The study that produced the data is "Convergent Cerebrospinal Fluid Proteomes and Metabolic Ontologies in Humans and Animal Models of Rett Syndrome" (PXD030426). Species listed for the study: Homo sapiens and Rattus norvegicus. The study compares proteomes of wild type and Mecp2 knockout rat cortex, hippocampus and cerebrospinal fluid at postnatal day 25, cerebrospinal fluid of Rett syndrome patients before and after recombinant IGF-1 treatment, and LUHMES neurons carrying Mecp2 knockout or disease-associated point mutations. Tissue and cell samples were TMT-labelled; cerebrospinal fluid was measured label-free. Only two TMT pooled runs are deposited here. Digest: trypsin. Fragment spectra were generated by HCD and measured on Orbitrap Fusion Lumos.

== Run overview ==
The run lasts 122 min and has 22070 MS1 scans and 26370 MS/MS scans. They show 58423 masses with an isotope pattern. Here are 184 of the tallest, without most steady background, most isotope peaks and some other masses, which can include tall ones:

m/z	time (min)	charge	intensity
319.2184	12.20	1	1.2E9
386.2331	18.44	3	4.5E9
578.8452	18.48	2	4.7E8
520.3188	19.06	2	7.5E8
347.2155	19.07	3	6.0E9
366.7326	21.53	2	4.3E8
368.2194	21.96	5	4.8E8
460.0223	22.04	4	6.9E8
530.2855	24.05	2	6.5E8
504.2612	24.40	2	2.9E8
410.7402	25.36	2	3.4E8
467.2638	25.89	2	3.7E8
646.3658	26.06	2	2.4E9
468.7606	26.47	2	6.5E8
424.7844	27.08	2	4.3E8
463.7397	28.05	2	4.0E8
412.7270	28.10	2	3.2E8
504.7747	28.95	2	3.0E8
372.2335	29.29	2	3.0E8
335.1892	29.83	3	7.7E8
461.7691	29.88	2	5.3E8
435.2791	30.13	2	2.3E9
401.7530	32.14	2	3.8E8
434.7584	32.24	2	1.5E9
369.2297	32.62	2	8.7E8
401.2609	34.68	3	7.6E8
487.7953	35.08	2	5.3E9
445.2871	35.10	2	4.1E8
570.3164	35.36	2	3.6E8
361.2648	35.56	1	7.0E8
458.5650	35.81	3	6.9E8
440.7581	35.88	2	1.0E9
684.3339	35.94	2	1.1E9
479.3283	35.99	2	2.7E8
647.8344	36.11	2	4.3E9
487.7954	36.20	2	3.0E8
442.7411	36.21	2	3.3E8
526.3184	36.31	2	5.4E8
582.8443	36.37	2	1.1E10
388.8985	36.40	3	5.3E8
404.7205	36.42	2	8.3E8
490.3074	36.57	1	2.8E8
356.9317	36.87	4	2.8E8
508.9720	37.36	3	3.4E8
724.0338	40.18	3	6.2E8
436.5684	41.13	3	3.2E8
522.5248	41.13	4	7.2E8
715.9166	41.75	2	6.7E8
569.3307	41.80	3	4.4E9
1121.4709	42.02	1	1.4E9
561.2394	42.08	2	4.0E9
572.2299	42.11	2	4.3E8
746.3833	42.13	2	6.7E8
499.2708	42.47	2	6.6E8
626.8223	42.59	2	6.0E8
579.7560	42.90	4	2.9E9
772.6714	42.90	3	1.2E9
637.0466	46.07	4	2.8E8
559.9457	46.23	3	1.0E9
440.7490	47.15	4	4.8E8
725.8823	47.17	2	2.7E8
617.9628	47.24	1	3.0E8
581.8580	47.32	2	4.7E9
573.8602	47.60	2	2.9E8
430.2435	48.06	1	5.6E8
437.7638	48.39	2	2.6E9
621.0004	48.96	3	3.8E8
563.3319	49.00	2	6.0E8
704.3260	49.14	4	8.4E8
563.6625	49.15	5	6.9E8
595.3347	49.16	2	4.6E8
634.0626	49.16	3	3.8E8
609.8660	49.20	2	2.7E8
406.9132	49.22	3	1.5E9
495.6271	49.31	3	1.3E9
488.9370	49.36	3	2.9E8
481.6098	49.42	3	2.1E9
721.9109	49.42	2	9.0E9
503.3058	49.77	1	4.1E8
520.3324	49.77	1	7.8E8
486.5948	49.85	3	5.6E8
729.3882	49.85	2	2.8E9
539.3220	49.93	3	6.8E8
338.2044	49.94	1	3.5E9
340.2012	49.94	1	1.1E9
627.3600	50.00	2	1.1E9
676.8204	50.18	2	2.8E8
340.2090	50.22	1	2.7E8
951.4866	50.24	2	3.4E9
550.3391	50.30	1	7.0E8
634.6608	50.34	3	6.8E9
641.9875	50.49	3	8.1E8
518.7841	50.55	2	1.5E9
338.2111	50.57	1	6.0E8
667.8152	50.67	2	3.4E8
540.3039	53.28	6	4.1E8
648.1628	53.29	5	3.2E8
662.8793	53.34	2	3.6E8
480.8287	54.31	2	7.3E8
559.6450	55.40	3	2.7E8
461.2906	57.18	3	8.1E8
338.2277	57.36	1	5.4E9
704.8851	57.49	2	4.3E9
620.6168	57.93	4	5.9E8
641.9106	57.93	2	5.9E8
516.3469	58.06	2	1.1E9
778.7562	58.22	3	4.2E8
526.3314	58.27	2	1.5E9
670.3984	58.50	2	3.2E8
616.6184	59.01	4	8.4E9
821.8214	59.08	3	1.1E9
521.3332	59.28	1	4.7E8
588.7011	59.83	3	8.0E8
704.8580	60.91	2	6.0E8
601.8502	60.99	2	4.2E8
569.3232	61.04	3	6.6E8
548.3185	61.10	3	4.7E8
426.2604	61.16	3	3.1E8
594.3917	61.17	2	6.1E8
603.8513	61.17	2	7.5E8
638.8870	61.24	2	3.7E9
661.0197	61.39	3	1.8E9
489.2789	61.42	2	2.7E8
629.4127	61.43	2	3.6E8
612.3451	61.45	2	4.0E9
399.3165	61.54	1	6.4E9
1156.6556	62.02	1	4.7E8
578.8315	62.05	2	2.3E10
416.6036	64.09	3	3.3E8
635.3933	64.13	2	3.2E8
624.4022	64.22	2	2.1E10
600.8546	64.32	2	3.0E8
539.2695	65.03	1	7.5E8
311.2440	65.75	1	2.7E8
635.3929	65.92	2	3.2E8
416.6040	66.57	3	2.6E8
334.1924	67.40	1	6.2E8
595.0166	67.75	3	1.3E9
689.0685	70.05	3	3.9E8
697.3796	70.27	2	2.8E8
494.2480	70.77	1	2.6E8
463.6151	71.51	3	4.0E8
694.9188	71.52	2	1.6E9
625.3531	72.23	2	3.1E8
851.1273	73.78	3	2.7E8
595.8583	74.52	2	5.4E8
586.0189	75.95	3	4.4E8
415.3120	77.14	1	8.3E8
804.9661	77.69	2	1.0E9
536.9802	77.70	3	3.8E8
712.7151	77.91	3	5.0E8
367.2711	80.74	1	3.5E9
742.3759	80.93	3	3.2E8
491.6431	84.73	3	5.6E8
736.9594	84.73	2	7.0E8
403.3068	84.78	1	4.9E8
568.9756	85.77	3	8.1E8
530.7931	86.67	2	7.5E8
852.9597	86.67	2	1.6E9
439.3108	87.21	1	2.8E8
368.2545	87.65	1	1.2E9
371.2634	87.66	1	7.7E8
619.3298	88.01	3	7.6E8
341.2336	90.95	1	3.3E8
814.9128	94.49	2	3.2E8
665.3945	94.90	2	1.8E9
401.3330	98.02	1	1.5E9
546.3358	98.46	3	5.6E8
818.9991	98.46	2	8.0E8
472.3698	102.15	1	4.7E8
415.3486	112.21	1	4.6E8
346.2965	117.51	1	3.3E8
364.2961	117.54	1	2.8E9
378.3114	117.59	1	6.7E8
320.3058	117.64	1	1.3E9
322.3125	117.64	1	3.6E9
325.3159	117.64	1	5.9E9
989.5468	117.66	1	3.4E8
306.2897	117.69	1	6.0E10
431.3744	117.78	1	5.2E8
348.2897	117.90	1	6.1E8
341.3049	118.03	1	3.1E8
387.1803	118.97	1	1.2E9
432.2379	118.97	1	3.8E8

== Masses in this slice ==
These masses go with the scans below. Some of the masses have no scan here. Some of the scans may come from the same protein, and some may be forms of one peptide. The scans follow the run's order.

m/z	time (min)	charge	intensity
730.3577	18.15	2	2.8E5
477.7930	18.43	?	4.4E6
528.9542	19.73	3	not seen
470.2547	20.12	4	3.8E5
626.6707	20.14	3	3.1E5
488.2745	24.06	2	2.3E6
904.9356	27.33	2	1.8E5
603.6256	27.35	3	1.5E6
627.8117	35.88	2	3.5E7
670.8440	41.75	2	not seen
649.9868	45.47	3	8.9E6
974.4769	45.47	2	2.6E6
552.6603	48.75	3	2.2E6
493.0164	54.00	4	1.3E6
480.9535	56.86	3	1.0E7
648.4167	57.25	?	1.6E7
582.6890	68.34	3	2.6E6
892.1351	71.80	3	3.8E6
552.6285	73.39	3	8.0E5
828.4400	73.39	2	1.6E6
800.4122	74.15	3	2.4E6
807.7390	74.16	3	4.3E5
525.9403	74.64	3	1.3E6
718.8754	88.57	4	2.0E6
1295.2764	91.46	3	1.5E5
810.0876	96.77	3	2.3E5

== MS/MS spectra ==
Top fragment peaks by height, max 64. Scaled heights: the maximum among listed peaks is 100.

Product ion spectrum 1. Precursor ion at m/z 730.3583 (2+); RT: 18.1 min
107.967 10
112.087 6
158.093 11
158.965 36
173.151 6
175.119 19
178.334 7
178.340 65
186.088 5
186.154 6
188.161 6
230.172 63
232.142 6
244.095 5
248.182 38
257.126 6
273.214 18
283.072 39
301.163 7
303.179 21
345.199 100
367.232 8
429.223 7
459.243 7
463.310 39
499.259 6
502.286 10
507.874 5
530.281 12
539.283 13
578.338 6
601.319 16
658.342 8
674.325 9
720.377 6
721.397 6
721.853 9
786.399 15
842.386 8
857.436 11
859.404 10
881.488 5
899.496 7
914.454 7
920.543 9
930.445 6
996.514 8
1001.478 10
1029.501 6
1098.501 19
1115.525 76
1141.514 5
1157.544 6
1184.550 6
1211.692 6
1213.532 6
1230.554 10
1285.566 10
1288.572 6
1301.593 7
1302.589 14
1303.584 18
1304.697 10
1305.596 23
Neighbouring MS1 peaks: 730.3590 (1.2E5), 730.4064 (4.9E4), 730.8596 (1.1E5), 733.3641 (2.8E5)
Peak labels: {"175.119": "y1", "232.142": "y2", "303.179": "y3", "674.325": "y7", "859.404": "y9", "930.445": "y10", "1001.478": "y11", "1115.525": "y12", "345.199": "b1", "459.243": "b2", "530.281": "b3", "601.319": "b4", "658.342": "b5", "786.399": "b6", "857.436": "b7", "914.454": "b8", "1157.544": "b10", "158.093": "y1-NH3", "842.386": "y9-NH3", "1098.501": "y12-NH3", "502.286": "a3", "721.853": "precursor-NH3^2", "186.088": "internal NA", "244.095": "internal NE", "257.126": "internal NAA", "112.087": "Imm-R-NH3", "230.172": "cleaved tag"}
Proposed peptides:
* (tmt)-DNAAGQAGNEAGR - very strong

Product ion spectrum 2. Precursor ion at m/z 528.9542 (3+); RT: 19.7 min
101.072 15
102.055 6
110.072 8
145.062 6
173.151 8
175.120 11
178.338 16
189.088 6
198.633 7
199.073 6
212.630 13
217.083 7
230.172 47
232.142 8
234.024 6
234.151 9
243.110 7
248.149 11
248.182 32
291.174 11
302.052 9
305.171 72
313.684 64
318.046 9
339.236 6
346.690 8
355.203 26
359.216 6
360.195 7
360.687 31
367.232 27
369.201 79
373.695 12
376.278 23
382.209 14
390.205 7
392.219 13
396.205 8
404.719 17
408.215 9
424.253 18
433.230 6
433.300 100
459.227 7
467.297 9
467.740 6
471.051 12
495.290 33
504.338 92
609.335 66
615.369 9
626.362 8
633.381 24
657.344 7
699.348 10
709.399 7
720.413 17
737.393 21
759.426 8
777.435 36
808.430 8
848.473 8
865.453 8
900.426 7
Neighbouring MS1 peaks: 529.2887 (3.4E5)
Peak labels: {"376.278": "y1", "433.300": "y2", "504.338": "y3", "633.381": "y4", "720.413": "y5", "777.435": "y6", "848.473": "y7", "367.232": "b1", "424.253": "b2", "212.630": "b2^2", "495.290": "b3", "248.149": "b3^2", "609.335": "b4", "305.171": "b4^2", "737.393": "b5", "369.201": "b5^2", "808.430": "b6", "404.719": "b6^2", "865.453": "b7", "433.230": "b7^2", "615.369": "y4-H2O", "759.426": "y6-H2O", "360.195": "b5-H2O^2", "360.687": "b5-NH3^2", "396.205": "b6-NH3^2", "467.740": "b8-H2O^2", "339.236": "a1", "467.297": "a3", "709.399": "a5", "145.062": "internal GS", "189.088": "internal SE-CO", "199.073": "internal SE-H2O", "217.083": "internal SE", "243.110": "internal NQ", "101.072": "Imm-Q", "102.055": "Imm-E", "110.072": "Imm-H", "230.172": "cleaved tag"}
Proposed peptides:
* (tmt)-HGANQAGSEAGK(tmt) - very strong

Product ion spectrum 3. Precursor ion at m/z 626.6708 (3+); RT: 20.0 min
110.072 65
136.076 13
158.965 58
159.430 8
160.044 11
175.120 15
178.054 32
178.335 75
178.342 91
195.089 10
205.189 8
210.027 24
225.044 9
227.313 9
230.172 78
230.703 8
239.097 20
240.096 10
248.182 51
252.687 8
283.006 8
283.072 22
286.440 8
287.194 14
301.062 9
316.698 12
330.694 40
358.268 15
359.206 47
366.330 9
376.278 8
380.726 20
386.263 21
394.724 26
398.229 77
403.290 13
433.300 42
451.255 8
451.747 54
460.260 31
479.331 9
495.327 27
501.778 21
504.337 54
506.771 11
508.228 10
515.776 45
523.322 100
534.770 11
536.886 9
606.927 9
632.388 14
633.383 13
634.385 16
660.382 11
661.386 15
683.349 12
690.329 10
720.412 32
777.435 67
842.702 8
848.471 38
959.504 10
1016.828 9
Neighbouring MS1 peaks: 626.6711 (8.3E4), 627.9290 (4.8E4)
Against scan 2, the neutral mass is about 293.15 Da heavier. Recurring here: that scan's y1, y2, y3, y4, y5, y6 and y7. Shifted by that mass, divided by the ion's charge: that scan's b1 to 660.382 (b4 here), b2^2 to 359.206 (b5^2 here), b3^2 to 394.724 (b6^2 here), b4^2 to 451.747 (b7^2 here), b5^2 to 515.776 (b8^2 here).
Peak labels: {"376.278": "y1", "433.300": "y2", "504.337": "y3", "633.383": "y4", "720.412": "y5", "777.435": "y6", "848.471": "y7", "287.194": "b1", "386.263": "b2", "523.322": "b3", "660.382": "b4", "330.694": "b4^2", "359.206": "b5^2", "394.724": "b6^2", "451.747": "b7^2", "515.776": "b8^2", "959.504": "y8-NH3", "506.771": "b8-H2O^2", "358.268": "a2", "495.327": "a3", "632.388": "a4", "195.089": "internal HG", "110.072": "Imm-H", "230.172": "cleaved tag"}
Proposed peptides:
* (tmt)-GVHHGANQAGSEAGK(tmt) - very strong

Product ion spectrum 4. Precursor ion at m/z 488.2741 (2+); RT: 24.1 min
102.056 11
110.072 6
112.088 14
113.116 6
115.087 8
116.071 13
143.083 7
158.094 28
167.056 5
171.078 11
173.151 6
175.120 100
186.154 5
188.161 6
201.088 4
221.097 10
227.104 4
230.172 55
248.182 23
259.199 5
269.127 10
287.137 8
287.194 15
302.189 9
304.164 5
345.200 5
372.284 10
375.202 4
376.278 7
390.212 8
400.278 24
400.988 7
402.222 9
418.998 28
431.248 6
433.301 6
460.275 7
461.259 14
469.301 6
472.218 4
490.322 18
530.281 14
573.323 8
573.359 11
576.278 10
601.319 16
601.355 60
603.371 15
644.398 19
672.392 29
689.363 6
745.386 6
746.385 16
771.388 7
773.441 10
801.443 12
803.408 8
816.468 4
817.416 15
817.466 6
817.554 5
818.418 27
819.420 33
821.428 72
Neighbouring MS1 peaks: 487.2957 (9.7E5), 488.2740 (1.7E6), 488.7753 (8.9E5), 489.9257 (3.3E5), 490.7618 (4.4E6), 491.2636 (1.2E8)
Peak labels: {"175.120": "y1", "304.164": "y2", "375.202": "y3", "576.278": "y5", "689.363": "y6", "287.194": "b1", "400.278": "b2", "601.355": "b4", "672.392": "b5", "801.443": "b6", "158.094": "y1-NH3", "287.137": "y2-NH3", "472.218": "y4-NH3", "469.301": "b3-H2O", "259.199": "a1", "372.284": "a2", "573.359": "a4", "644.398": "a5", "773.441": "a6", "102.056": "Imm-E", "112.088": "Imm-R-NH3", "230.172": "cleaved tag"}
Proposed peptides:
* (tmt)-GLSNAER - strong

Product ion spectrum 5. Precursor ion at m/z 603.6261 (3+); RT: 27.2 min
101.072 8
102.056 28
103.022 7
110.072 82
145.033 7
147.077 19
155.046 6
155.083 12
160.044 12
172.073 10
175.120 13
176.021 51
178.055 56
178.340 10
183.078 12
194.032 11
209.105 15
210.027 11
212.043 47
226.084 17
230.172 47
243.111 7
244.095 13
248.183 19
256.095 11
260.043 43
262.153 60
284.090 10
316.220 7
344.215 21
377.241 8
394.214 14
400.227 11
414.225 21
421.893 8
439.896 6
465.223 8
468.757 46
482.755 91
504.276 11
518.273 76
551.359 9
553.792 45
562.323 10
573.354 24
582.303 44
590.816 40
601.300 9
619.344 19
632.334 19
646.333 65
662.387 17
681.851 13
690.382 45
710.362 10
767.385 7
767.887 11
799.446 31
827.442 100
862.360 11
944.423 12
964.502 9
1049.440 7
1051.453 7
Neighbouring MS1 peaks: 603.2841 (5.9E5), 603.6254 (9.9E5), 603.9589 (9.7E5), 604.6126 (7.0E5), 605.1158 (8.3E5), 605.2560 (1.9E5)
Peak labels: {"147.077": "y2", "377.241": "b1", "562.323": "b3", "619.344": "b4", "690.382": "b5", "827.442": "b6", "414.225": "b6^2", "964.502": "b7", "482.755": "b7^2", "518.273": "b8^2", "553.792": "b9^2", "582.303": "b10^2", "646.333": "b11^2", "681.851": "b12^2", "710.362": "b13^2", "767.385": "b14^2", "662.387": "a5", "799.446": "a6", "172.073": "internal GN", "209.105": "internal AH", "226.084": "internal NE-H2O", "243.111": "internal GQG", "244.095": "internal NE", "101.072": "Imm-Q", "102.056": "Imm-E", "110.072": "Imm-H", "230.172": "cleaved tag", "767.887": "b14^2+i"}
Proposed peptides:
* (tmt)-FGQGAHHAAGQAGNEAG - very strong

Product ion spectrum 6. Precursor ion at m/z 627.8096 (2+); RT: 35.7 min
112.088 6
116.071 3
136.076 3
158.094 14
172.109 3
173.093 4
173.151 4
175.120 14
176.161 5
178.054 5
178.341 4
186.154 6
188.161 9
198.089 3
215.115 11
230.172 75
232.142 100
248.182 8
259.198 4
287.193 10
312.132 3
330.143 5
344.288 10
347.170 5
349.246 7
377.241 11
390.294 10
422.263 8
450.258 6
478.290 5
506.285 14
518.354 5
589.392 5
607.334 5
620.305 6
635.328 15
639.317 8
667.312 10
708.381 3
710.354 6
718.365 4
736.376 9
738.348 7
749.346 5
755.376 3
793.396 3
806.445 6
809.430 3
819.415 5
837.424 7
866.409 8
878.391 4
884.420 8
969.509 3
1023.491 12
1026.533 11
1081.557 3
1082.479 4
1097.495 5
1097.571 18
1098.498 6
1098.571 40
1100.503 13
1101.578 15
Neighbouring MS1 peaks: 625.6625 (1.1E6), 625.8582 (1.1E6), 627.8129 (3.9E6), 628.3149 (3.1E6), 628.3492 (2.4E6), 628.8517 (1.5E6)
Peak labels: {"175.120": "y1", "232.142": "y2", "347.170": "y3", "620.305": "y6", "749.346": "y7", "878.391": "y8", "377.241": "b1", "506.285": "b2", "635.328": "b3", "736.376": "b4", "837.424": "b5", "1023.491": "b7", "158.094": "y1-NH3", "215.115": "y2-NH3", "330.143": "y3-NH3", "718.365": "b4-H2O", "819.415": "b5-H2O", "349.246": "a1", "478.290": "a2", "607.334": "a3", "708.381": "a4", "809.430": "a5", "173.093": "internal TA", "112.088": "Imm-R-NH3", "230.172": "cleaved tag"}
Proposed peptides:
* (tmt)-FEETTADGR - very strong

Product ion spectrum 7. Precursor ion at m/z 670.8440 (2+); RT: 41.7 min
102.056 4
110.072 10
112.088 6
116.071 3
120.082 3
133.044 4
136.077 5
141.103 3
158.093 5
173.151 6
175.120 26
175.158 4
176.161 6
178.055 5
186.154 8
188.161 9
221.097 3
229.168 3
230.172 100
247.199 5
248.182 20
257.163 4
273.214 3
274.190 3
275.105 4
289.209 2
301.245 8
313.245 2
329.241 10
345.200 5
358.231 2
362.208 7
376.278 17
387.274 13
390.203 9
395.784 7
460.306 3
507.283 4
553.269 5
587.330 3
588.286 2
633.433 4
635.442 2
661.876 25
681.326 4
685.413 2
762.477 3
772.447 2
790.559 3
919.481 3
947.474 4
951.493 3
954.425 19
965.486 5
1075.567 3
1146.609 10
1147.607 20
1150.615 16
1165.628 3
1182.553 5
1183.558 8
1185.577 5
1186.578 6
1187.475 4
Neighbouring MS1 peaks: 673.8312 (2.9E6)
Peak labels: {"175.120": "y1", "274.190": "y2", "387.274": "y3", "951.493": "y8", "390.203": "b1", "553.269": "b2", "681.326": "b3", "954.425": "b6", "158.093": "y1-NH3", "257.163": "y2-NH3", "362.208": "a1", "112.088": "Imm-R-NH3", "133.044": "Imm-C(cam)", "136.077": "Imm-Y", "230.172": "cleaved tag"}
Proposed peptides:
* (tmt)-C(cam)YQGTDIVR - very strong

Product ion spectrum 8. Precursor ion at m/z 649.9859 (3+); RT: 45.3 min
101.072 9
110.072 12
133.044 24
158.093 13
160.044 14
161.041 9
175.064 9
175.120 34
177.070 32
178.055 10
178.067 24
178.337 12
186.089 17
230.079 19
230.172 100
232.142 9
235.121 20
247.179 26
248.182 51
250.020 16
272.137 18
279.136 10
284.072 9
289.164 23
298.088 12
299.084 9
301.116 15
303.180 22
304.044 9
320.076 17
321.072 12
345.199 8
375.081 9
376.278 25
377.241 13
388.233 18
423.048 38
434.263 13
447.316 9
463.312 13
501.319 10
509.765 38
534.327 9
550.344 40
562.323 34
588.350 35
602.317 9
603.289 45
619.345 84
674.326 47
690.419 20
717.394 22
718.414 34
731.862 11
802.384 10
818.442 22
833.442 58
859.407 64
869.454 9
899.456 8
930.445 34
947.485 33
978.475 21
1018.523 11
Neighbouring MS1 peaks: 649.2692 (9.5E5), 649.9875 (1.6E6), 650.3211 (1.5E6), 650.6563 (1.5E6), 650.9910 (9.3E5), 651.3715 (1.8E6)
Relative to scan 1, this peptide measures about 488.23 Da heavier. The peaks in common include scan 1's y1, y2, y3, y7, y9 and y10. Shifted by that mass: scan 1's b1 to 833.442 (b6 here), b2 to 947.485 (b7 here), b3 to 1018.523 (b8 here).
Peak labels: {"175.120": "y1", "232.142": "y2", "303.180": "y3", "603.289": "y6", "674.326": "y7", "802.384": "y8", "859.407": "y9", "930.445": "y10", "377.241": "b1", "434.263": "b2", "562.323": "b3", "619.345": "b4", "718.414": "b5", "833.442": "b6", "947.485": "b7", "1018.523": "b8", "158.093": "y1-NH3", "602.317": "b4-NH3", "534.327": "a3", "690.419": "a5", "301.116": "internal DNA", "101.072": "Imm-Q", "230.172": "cleaved tag"}
Proposed peptides:
* (tmt)-FGQGVDNAAGQAGNEAGR - very strong

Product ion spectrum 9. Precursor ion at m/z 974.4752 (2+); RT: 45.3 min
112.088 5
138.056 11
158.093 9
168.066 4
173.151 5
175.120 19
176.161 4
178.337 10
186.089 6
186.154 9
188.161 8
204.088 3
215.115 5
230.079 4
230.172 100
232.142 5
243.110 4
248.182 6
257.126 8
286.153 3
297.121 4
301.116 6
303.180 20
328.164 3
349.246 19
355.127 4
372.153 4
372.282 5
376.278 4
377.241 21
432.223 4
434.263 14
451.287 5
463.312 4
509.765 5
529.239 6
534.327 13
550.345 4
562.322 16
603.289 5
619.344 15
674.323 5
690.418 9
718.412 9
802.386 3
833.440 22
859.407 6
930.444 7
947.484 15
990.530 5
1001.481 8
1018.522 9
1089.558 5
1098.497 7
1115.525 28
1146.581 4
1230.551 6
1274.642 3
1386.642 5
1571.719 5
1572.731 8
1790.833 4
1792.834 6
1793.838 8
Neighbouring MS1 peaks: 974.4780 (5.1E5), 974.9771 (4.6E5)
The same neutral mass as scan 8, at another charge and at about the same time. Shared peaks include that scan's y1, y2, y3, y6, y7, y8, y9 and y10.
Peak labels: {"175.120": "y1", "232.142": "y2", "303.180": "y3", "432.223": "y4", "603.289": "y6", "674.323": "y7", "802.386": "y8", "859.407": "y9", "930.444": "y10", "1001.481": "y11", "1115.525": "y12", "1230.551": "y13", "1386.642": "y15", "1571.719": "y17", "377.241": "b1", "434.263": "b2", "562.322": "b3", "619.344": "b4", "718.412": "b5", "833.440": "b6", "947.484": "b7", "1018.522": "b8", "1089.558": "b9", "1146.581": "b10", "1274.642": "b11", "158.093": "y1-NH3", "215.115": "y2-NH3", "286.153": "y3-NH3", "529.239": "y5-NH3", "1098.497": "y12-NH3", "349.246": "a1", "534.327": "a3", "690.418": "a5", "990.530": "a8", "186.089": "internal GQ", "230.079": "internal DN", "243.110": "internal GQG", "257.126": "internal NAA", "301.116": "internal DNA", "328.164": "internal AAGQ", "372.153": "internal DNAA", "112.088": "Imm-R-NH3", "230.172": "cleaved tag", "1572.731": "y17+i"}
Proposed peptides:
* (tmt)-FGQGVDNAAGQAGNEAGR - very strong

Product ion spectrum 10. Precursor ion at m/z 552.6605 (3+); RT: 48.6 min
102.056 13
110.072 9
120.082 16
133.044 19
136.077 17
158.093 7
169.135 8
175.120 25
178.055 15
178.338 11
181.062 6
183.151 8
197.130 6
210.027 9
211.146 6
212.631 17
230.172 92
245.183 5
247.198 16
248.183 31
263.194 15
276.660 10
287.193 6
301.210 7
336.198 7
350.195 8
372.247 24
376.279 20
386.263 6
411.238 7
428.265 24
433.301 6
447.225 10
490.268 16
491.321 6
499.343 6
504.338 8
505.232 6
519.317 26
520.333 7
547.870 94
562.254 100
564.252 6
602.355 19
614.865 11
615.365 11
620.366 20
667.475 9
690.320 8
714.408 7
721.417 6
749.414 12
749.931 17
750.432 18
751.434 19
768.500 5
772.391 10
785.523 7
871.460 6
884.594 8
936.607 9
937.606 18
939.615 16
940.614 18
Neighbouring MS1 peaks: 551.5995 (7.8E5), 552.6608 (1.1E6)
Peak labels: {"175.120": "y1", "428.265": "y4", "785.523": "y5", "884.594": "y6", "499.343": "y7^2", "547.870": "y8^2", "287.193": "b1", "447.225": "b2", "562.254": "b3", "772.391": "b5", "871.460": "b6", "614.865": "b7^2", "158.093": "y1-NH3", "411.238": "y4-NH3", "768.500": "y5-NH3", "667.475": "internal PLVK(tmt)", "133.044": "Imm-C(cam)", "230.172": "cleaved tag", "615.365": "b7^2+i"}
Proposed peptides:
* (tmt)-GC(cam)DPLVK(tmt)PVGR - very strong

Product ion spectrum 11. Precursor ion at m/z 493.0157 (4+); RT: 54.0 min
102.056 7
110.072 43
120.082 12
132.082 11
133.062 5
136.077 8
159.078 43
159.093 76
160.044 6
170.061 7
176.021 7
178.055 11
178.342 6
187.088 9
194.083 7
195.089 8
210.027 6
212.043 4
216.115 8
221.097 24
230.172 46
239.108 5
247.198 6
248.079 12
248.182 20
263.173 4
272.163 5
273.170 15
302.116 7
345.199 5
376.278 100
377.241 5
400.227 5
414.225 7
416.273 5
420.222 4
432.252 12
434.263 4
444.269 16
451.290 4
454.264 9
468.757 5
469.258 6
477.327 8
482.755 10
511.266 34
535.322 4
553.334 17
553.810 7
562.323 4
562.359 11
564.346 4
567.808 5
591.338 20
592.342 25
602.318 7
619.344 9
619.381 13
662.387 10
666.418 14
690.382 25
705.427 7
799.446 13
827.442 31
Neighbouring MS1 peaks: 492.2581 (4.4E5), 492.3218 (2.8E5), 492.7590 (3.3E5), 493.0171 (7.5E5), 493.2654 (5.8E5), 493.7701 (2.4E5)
Peak labels: {"376.278": "y1", "562.359": "y2", "619.381": "y3", "377.241": "b1", "434.263": "b2", "562.323": "b3", "619.344": "b4", "690.382": "b5", "827.442": "b6", "414.225": "b6^2", "482.755": "b7^2", "511.266": "b8^2", "567.808": "b9^2", "273.170": "y2-NH3^2", "602.318": "b4-NH3", "662.387": "a5", "799.446": "a6", "195.089": "internal HG", "102.056": "Imm-E", "110.072": "Imm-H", "120.082": "Imm-F", "159.093": "Imm-W", "230.172": "cleaved tag"}
Proposed peptides:
* (tmt)-FGQGAHHGLSEGWK(tmt) - very strong

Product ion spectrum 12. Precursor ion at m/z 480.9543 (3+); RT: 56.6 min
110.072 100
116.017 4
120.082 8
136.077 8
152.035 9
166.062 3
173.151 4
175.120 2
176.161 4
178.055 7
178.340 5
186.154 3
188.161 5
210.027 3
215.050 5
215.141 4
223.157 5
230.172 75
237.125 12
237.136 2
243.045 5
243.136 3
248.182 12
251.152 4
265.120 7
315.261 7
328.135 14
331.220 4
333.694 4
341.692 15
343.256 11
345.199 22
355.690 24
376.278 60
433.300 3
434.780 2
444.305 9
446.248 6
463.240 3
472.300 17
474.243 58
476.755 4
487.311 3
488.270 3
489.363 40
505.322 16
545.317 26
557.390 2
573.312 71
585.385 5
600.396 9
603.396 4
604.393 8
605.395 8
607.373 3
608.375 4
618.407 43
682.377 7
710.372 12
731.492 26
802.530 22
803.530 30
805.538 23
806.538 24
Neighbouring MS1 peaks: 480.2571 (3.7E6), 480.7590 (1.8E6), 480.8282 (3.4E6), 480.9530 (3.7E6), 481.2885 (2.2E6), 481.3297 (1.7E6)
Peak labels: {"376.278": "y1", "489.363": "y2", "618.407": "y3", "731.492": "y4", "434.780": "y5^2", "345.199": "b1", "573.312": "b3", "710.372": "b4", "355.690": "b4^2", "476.755": "b6^2", "600.396": "y3-H2O", "545.317": "a3", "682.377": "a4", "215.141": "internal IE-CO", "223.157": "internal HI-CO", "243.136": "internal IE", "251.152": "internal HI", "110.072": "Imm-H", "230.172": "cleaved tag"}
Proposed peptides:
* (tmt)-DVEHIEIK(tmt) - weak
* (tmt)-DVEHEIIK(tmt) - very weak
The order of two neighbouring residues is in doubt.

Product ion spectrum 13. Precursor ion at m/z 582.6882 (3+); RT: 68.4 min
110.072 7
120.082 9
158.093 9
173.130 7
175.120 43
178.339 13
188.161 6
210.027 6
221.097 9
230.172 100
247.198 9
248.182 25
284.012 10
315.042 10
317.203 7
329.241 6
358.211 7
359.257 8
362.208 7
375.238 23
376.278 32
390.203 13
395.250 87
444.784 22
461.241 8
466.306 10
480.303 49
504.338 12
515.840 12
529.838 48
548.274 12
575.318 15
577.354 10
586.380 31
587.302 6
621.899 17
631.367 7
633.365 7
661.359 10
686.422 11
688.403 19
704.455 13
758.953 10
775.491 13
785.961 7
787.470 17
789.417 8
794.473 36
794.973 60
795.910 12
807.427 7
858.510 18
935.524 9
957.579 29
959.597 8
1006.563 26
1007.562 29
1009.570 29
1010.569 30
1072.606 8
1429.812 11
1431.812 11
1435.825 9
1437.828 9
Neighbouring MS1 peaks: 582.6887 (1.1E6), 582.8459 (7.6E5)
Peak labels: {"175.120": "y1", "375.238": "y3", "575.318": "y5", "688.403": "y6", "787.470": "y7", "858.510": "y8", "957.579": "y9", "1072.606": "y10", "317.203": "b1", "395.250": "b3^2", "444.784": "b4^2", "959.597": "b5", "480.303": "b5^2", "529.838": "b6^2", "586.380": "b7^2", "621.899": "b8^2", "686.422": "b9^2", "158.093": "y1-NH3", "358.211": "y3-NH3", "230.172": "cleaved tag"}
Proposed peptides:
* (tmt)-SK(tmt)DVAVIAESIR - very strong

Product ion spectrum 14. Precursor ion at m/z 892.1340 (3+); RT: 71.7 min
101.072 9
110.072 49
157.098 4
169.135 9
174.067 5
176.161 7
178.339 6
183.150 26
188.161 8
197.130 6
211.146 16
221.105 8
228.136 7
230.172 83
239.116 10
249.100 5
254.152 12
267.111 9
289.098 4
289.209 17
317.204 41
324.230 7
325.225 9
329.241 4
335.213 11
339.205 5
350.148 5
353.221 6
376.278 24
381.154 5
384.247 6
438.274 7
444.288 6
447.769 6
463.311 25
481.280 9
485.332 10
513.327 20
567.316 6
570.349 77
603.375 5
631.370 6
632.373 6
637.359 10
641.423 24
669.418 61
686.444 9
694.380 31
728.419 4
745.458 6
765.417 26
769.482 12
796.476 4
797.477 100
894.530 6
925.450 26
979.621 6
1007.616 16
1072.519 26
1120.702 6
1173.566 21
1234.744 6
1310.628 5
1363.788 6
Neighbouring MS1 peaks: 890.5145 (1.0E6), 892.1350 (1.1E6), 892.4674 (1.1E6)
Peak labels: {"376.278": "y1", "463.311": "y2", "317.204": "b1", "513.327": "b3", "570.349": "b4", "669.418": "b5", "797.477": "b6", "894.530": "b7", "1007.616": "b8", "1120.702": "b9", "1234.744": "b10", "1363.788": "b11", "289.209": "a1", "485.332": "a3", "641.423": "a5", "769.482": "a6", "979.621": "a8", "157.098": "internal VG", "169.135": "internal PV-CO", "183.150": "internal PI-CO", "197.130": "internal PV", "211.146": "internal PI", "221.105": "internal HT-H2O", "228.136": "internal VQ", "239.116": "internal HT", "249.100": "internal EH-H2O", "254.152": "internal PVG", "267.111": "internal EH", "324.230": "internal PIL", "339.205": "internal QPI", "353.221": "internal PVGV", "381.154": "internal NEH", "438.274": "internal VQPI", "481.280": "internal PVGVQ", "567.316": "internal PILNE", "101.072": "Imm-Q", "110.072": "Imm-H", "230.172": "cleaved tag"}
Proposed peptides:
* (tmt)-SPVGVQPILNEHTFC(cam)VGM(ox)SK(tmt) - strong

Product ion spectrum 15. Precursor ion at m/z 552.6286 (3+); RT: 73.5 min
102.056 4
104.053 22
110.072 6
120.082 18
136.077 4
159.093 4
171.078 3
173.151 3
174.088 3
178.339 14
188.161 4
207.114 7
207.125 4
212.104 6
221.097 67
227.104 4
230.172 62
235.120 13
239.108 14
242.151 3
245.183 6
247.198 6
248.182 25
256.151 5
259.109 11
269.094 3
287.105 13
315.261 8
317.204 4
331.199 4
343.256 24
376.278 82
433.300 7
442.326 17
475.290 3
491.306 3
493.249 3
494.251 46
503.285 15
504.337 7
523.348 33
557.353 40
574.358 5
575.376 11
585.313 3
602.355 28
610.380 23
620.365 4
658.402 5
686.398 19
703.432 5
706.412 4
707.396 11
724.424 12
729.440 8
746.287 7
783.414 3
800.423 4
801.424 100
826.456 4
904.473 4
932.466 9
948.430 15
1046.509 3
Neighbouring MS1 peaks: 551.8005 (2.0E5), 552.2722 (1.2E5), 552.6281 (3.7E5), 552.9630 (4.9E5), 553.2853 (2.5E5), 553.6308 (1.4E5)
Peak labels: {"376.278": "y1", "523.348": "y2", "610.380": "y3", "724.424": "y4", "343.256": "b1", "442.326": "b2", "557.353": "b3", "686.398": "b4", "801.424": "b5", "932.466": "b6", "1046.509": "b7", "706.412": "y4-H2O", "707.396": "y4-NH3", "783.414": "b5-H2O", "315.261": "a1", "658.402": "a4", "904.473": "a6", "102.056": "Imm-E", "104.053": "Imm-M", "120.082": "Imm-F", "230.172": "cleaved tag"}
Proposed peptides:
* (tmt)-LVDEDMNSFK(tmt) - very strong

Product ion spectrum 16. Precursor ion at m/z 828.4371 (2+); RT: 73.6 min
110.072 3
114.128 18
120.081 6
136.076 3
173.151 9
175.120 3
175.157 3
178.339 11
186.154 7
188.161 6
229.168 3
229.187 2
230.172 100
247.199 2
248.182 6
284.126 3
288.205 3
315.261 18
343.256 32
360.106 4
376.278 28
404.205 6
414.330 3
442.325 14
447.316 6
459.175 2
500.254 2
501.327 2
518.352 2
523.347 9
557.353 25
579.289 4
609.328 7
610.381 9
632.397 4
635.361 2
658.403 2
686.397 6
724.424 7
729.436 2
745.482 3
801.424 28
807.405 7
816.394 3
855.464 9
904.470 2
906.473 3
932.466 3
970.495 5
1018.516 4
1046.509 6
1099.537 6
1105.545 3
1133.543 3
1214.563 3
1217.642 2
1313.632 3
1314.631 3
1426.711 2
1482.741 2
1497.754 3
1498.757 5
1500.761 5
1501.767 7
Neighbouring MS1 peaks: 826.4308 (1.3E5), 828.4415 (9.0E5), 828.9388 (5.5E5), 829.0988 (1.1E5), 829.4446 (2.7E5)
Same neutral mass as scan 15, at another charge and at about the same time. Recurring here: scan 15's b4, b5, b6, b7, y1, y2, y3 and y4.
Peak labels: {"376.278": "y1", "523.347": "y2", "610.381": "y3", "724.424": "y4", "855.464": "y5", "970.495": "y6", "1099.537": "y7", "1214.563": "y8", "1313.632": "y9", "343.256": "b1", "442.325": "b2", "557.353": "b3", "686.397": "b4", "801.424": "b5", "932.466": "b6", "1046.509": "b7", "1133.543": "b8", "315.261": "a1", "414.330": "a2", "658.403": "a4", "904.470": "a6", "1018.516": "a7", "1105.545": "a8", "360.106": "internal DED", "459.175": "internal VDED", "120.081": "Imm-F", "230.172": "cleaved tag", "1314.631": "y9+i"}
Proposed peptides:
* (tmt)-LVDEDMNSFK(tmt) - very strong

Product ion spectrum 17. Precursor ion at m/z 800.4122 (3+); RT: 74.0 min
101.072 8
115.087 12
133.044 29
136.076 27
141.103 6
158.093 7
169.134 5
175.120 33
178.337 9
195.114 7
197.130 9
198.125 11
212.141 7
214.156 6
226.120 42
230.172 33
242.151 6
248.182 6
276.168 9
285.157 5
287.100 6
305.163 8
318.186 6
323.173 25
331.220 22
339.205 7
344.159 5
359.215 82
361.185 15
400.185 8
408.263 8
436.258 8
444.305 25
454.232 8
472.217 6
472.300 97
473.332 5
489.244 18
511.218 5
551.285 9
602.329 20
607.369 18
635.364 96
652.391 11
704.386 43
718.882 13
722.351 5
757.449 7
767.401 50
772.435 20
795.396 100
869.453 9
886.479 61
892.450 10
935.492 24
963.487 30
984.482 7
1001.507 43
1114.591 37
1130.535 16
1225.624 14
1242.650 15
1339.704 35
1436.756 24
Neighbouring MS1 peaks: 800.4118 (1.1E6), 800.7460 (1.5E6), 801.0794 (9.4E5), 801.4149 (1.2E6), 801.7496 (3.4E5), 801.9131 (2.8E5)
Peak labels: {"175.120": "y1", "361.185": "y3", "489.244": "y4", "602.329": "y5", "772.435": "y7", "886.479": "y8", "1001.507": "y9", "1114.591": "y10", "1242.650": "y11", "1339.704": "y12", "1436.756": "y13", "718.882": "y13^2", "359.215": "b1", "472.300": "b2", "635.364": "b3", "795.396": "b4", "892.450": "b5", "963.487": "b6", "158.093": "y1-NH3", "344.159": "y3-NH3", "472.217": "y4-NH3", "869.453": "y8-NH3", "984.482": "y9-NH3", "1225.624": "y11-NH3", "331.220": "a1", "444.305": "a2", "607.369": "a3", "767.401": "a4", "935.492": "a6", "195.114": "internal PP", "198.125": "internal PQ-CO", "214.156": "internal QI-CO", "226.120": "internal PQ", "242.151": "internal QI", "285.157": "internal NGI", "287.100": "internal DNG", "323.173": "internal PPQ", "339.205": "internal PQI", "400.185": "internal IDNG", "436.258": "internal PPQI", "454.232": "internal PQID", "551.285": "internal PPQID", "101.072": "Imm-Q", "133.044": "Imm-C(cam)", "136.076": "Imm-Y", "230.172": "cleaved tag"}
Proposed peptides:
* (tmt)-EIYC(cam)PAPPQIDNGIIQGER - very strong

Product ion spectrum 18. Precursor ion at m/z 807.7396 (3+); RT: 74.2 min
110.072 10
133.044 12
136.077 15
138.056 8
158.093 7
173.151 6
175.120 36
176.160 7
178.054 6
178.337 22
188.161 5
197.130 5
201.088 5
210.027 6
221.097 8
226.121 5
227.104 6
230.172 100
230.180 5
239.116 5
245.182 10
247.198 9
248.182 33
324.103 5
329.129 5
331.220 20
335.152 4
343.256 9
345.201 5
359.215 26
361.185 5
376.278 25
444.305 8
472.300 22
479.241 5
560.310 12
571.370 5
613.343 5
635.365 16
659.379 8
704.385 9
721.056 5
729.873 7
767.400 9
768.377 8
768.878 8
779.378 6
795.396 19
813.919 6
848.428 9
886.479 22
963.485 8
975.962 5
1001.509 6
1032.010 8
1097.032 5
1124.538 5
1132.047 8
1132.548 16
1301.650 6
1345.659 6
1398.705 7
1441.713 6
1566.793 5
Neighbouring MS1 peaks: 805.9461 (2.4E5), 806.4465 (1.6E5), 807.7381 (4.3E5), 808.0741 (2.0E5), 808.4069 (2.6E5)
Relative to scan 17, this peptide measures about 21.98 Da heavier. Shared peaks include that scan's b1, b2, b3, b4, b6, y1, y3 and y8. Moved by the same mass, divided by the ion's charge: scan 17's y13^2 to 729.873.
Peak labels: {"175.120": "y1", "361.185": "y3", "886.479": "y8", "729.873": "y13^2", "813.919": "y15^2", "1032.010": "y18^2", "359.215": "b1", "472.300": "b2", "635.365": "b3", "795.396": "b4", "963.485": "b6", "158.093": "y1-NH3", "1441.713": "y13-NH3", "331.220": "a1", "444.305": "a2", "767.400": "a4", "329.129": "internal C(cam)PA", "133.044": "Imm-C(cam)", "136.077": "Imm-Y", "230.172": "cleaved tag"}
Proposed peptides:
* (tmt)-EIYC(cam)PAPPQIDNGIIQGER with a sodium ion in place of a proton (+21.982 Da) (unlocalised) - strong

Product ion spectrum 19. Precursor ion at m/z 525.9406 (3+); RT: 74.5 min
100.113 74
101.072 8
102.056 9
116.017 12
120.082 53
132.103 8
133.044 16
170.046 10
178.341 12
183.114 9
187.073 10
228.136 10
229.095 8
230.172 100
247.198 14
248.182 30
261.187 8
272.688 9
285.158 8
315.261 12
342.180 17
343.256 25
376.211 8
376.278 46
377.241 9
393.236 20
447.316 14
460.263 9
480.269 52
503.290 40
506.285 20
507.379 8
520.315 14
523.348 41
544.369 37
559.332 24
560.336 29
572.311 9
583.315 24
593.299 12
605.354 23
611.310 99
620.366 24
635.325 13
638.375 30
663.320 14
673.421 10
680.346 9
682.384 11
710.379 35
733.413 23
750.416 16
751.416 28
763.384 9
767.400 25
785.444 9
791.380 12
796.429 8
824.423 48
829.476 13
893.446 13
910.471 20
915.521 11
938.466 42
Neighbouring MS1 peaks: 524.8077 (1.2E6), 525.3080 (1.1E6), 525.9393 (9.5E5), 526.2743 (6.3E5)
Peak labels: {"376.278": "y1", "523.348": "y2", "638.375": "y3", "785.444": "y4", "343.256": "b1", "503.290": "b2", "663.320": "b3", "791.380": "b4", "620.366": "y3-H2O", "315.261": "a1", "635.325": "a3", "763.384": "a4", "101.072": "Imm-Q", "120.082": "Imm-F", "133.044": "Imm-C(cam)", "230.172": "cleaved tag"}
Proposed peptides:
* (tmt)-IC(cam)C(cam)QFDFK(tmt) - very strong

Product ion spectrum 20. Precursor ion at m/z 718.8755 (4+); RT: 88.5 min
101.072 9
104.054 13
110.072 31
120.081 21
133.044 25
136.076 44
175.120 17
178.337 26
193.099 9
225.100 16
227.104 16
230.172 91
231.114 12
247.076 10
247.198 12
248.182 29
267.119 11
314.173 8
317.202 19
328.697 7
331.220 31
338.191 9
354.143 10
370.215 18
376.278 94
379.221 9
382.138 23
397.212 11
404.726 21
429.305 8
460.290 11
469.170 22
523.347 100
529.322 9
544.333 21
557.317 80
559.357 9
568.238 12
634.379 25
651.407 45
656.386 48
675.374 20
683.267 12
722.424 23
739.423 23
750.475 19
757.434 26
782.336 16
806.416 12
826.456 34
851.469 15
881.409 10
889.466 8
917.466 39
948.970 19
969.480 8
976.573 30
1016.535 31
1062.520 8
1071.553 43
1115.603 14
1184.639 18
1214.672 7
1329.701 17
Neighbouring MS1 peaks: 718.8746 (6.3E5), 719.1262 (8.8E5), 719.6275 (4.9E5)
Peak labels: {"376.278": "y1", "523.347": "y2", "651.407": "y3", "750.475": "y4", "976.573": "y6", "331.220": "b1", "557.317": "b3", "656.386": "b4", "757.434": "b5", "917.466": "b6", "1016.535": "b7", "1115.603": "b8", "1214.672": "b9", "1329.701": "b10", "948.970": "b15^2", "634.379": "y3-NH3", "739.423": "b5-H2O", "529.322": "a3", "889.466": "a6", "225.100": "internal SH", "227.104": "internal PE", "314.173": "internal VVD", "354.143": "internal SHE", "382.138": "internal HED", "469.170": "internal SHED", "101.072": "Imm-Q", "110.072": "Imm-H", "120.081": "Imm-F", "133.044": "Imm-C(cam)", "230.172": "cleaved tag"}
Proposed peptides:
* (tmt)-TPEVTC(cam)VVVDVSHEDPEVQFK(tmt) - very strong

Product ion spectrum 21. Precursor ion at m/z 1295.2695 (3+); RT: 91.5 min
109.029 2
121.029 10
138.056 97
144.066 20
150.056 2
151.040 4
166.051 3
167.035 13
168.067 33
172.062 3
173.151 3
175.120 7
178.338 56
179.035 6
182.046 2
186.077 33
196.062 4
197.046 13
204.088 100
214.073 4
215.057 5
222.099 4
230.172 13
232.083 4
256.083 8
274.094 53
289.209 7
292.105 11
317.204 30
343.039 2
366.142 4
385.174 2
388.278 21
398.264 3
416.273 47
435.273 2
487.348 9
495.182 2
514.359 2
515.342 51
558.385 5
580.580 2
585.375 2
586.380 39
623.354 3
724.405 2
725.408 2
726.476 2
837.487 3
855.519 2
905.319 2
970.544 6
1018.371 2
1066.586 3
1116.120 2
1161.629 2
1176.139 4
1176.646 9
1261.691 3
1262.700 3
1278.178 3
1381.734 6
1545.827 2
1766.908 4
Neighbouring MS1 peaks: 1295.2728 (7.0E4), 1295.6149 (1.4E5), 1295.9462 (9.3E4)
Peak labels: no assignments
Proposed peptides: none found

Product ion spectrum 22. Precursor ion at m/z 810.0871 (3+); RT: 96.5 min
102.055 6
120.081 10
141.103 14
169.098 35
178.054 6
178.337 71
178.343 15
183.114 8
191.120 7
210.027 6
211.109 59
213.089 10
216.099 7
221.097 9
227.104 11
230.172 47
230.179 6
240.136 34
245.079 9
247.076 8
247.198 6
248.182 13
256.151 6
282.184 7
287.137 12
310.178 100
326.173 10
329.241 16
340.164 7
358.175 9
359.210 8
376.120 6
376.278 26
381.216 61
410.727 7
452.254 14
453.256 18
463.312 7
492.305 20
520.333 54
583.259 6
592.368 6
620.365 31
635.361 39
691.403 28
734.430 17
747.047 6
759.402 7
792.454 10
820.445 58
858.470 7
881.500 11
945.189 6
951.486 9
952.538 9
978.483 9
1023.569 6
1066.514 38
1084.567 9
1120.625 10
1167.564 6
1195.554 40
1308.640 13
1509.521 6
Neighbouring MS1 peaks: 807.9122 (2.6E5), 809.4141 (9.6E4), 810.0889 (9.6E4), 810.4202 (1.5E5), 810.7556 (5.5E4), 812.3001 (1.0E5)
Peak labels: {"376.278": "y1", "463.312": "y2", "520.333": "y3", "635.361": "y4", "734.430": "y5", "881.500": "y6", "952.538": "y7", "1023.569": "y8", "1120.625": "y9", "329.241": "b1", "492.305": "b2", "620.365": "b3", "691.403": "b4", "820.445": "b5", "951.486": "b6", "1066.514": "b7", "1195.554": "b8", "1308.640": "b9", "592.368": "a3", "792.454": "a5", "1167.564": "a8", "240.136": "internal PAA", "282.184": "internal LPA", "376.120": "internal EMD", "102.055": "Imm-E", "120.081": "Imm-F", "230.172": "cleaved tag"}
Proposed peptides:
* (tmt)-VYQAEMDELPAAFVDGSK(tmt) - very strong

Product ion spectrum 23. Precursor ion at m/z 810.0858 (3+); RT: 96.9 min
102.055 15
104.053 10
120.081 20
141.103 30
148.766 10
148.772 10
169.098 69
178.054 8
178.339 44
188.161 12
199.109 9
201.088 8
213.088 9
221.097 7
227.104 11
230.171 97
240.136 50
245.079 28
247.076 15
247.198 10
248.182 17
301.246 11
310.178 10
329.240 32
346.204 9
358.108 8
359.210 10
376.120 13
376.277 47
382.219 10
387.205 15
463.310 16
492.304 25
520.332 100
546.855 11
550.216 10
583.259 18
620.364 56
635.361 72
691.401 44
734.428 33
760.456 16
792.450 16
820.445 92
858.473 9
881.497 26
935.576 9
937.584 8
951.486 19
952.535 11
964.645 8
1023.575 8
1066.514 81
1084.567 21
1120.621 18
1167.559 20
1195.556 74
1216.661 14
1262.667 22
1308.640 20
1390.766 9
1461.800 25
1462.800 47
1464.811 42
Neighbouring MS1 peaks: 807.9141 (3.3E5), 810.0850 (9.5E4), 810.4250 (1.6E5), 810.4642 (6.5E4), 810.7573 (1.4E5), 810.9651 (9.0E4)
The same precursor as scan 22 and at about the same time. Recurring here: scan 22's y2, y3, y4, y5, y6, y7, y8 and y9.
Peak labels: {"376.277": "y1", "463.310": "y2", "520.332": "y3", "635.361": "y4", "734.428": "y5", "881.497": "y6", "952.535": "y7", "1023.575": "y8", "1120.621": "y9", "329.240": "b1", "492.304": "b2", "620.364": "b3", "691.401": "b4", "820.445": "b5", "951.486": "b6", "1066.514": "b7", "1195.556": "b8", "1308.640": "b9", "301.246": "a1", "792.450": "a5", "1167.559": "a8", "141.103": "internal PA-CO", "169.098": "internal PA", "201.088": "internal AE", "240.136": "internal PAA", "245.079": "internal DE", "247.076": "internal MD", "358.108": "internal EMD-H2O", "376.120": "internal EMD", "387.205": "internal PAAF", "102.055": "Imm-E", "104.053": "Imm-M", "120.081": "Imm-F", "230.171": "cleaved tag"}
Proposed peptides:
* (tmt)-VYQAEMDELPAAFVDGSK(tmt) - very strong

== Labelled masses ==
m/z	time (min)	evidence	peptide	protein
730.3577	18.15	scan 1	(tmt)-DNAAGQAGNEAGR	SBSN
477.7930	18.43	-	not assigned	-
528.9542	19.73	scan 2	(tmt)-HGANQAGSEAGK(tmt)	SBSN
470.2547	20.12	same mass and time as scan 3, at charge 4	(tmt)-GVHHGANQAGSEAGK(tmt)	SBSN
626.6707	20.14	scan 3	(tmt)-GVHHGANQAGSEAGK(tmt)	SBSN
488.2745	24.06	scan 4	(tmt)-GLSNAER	SBSN
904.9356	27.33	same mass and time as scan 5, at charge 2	(tmt)-FGQGAHHAAGQAGNEAG	SBSN
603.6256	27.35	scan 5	(tmt)-FGQGAHHAAGQAGNEAG	SBSN
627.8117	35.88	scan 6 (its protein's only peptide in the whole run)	(tmt)-FEETTADGR	FABP5 (rests on one peptide)
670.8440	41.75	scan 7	(tmt)-C(cam)YQGTDIVR	ADAMTSL2
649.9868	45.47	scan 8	(tmt)-FGQGVDNAAGQAGNEAGR	SBSN
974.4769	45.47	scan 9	(tmt)-FGQGVDNAAGQAGNEAGR	SBSN
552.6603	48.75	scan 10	(tmt)-GC(cam)DPLVK(tmt)PVGR	ADAMTSL2
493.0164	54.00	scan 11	(tmt)-FGQGAHHGLSEGWK(tmt)	SBSN
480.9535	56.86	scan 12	(tmt)-DVEHIEIK(tmt) (only a guess)	-
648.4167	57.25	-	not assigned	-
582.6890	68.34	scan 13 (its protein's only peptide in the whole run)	(tmt)-SK(tmt)DVAVIAESIR	ADA2 (rests on one peptide)
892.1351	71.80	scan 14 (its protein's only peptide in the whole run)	(tmt)-SPVGVQPILNEHTFC(cam)VGM(ox)SK(tmt)	HPR (rests on one peptide)
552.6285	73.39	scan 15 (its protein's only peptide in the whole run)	(tmt)-LVDEDMNSFK(tmt)	ITIH3 (rests on one peptide)
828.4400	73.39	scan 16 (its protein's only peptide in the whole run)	(tmt)-LVDEDMNSFK(tmt)	ITIH3 (rests on one peptide)
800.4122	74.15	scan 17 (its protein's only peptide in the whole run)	(tmt)-EIYC(cam)PAPPQIDNGIIQGER	CD55 (rests on one peptide)
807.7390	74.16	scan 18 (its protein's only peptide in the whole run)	(tmt)-EIYC(cam)PAPPQIDNGIIQGER plus a sodium ion in place of a proton (+21.982 Da), site not determined	CD55 (rests on one peptide)
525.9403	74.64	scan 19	(tmt)-IC(cam)C(cam)QFDFK(tmt)	MAN2A1 (or a close relative)
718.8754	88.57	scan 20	(tmt)-TPEVTC(cam)VVVDVSHEDPEVQFK(tmt)	IGHG3
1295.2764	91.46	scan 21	not assigned	-
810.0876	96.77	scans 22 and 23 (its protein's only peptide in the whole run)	(tmt)-VYQAEMDELPAAFVDGSK(tmt)	RGMA (rests on one peptide)

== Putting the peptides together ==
- Scans 1, 2, 3, 4, 5, 8, 9 and 11: 7 peptides of Suprabasin (SBSN, Q6UWP8, Homo sapiens). These scans cover residues 39-45, 137-169, 206-219 and 242-258 of its 590 residues.
- Scans 7 and 10: 2 peptides of ADAMTS-like protein 2 (ADAMTSL2, Q86TH1, Homo sapiens). These scans cover residues 880-899 of its 951 residues.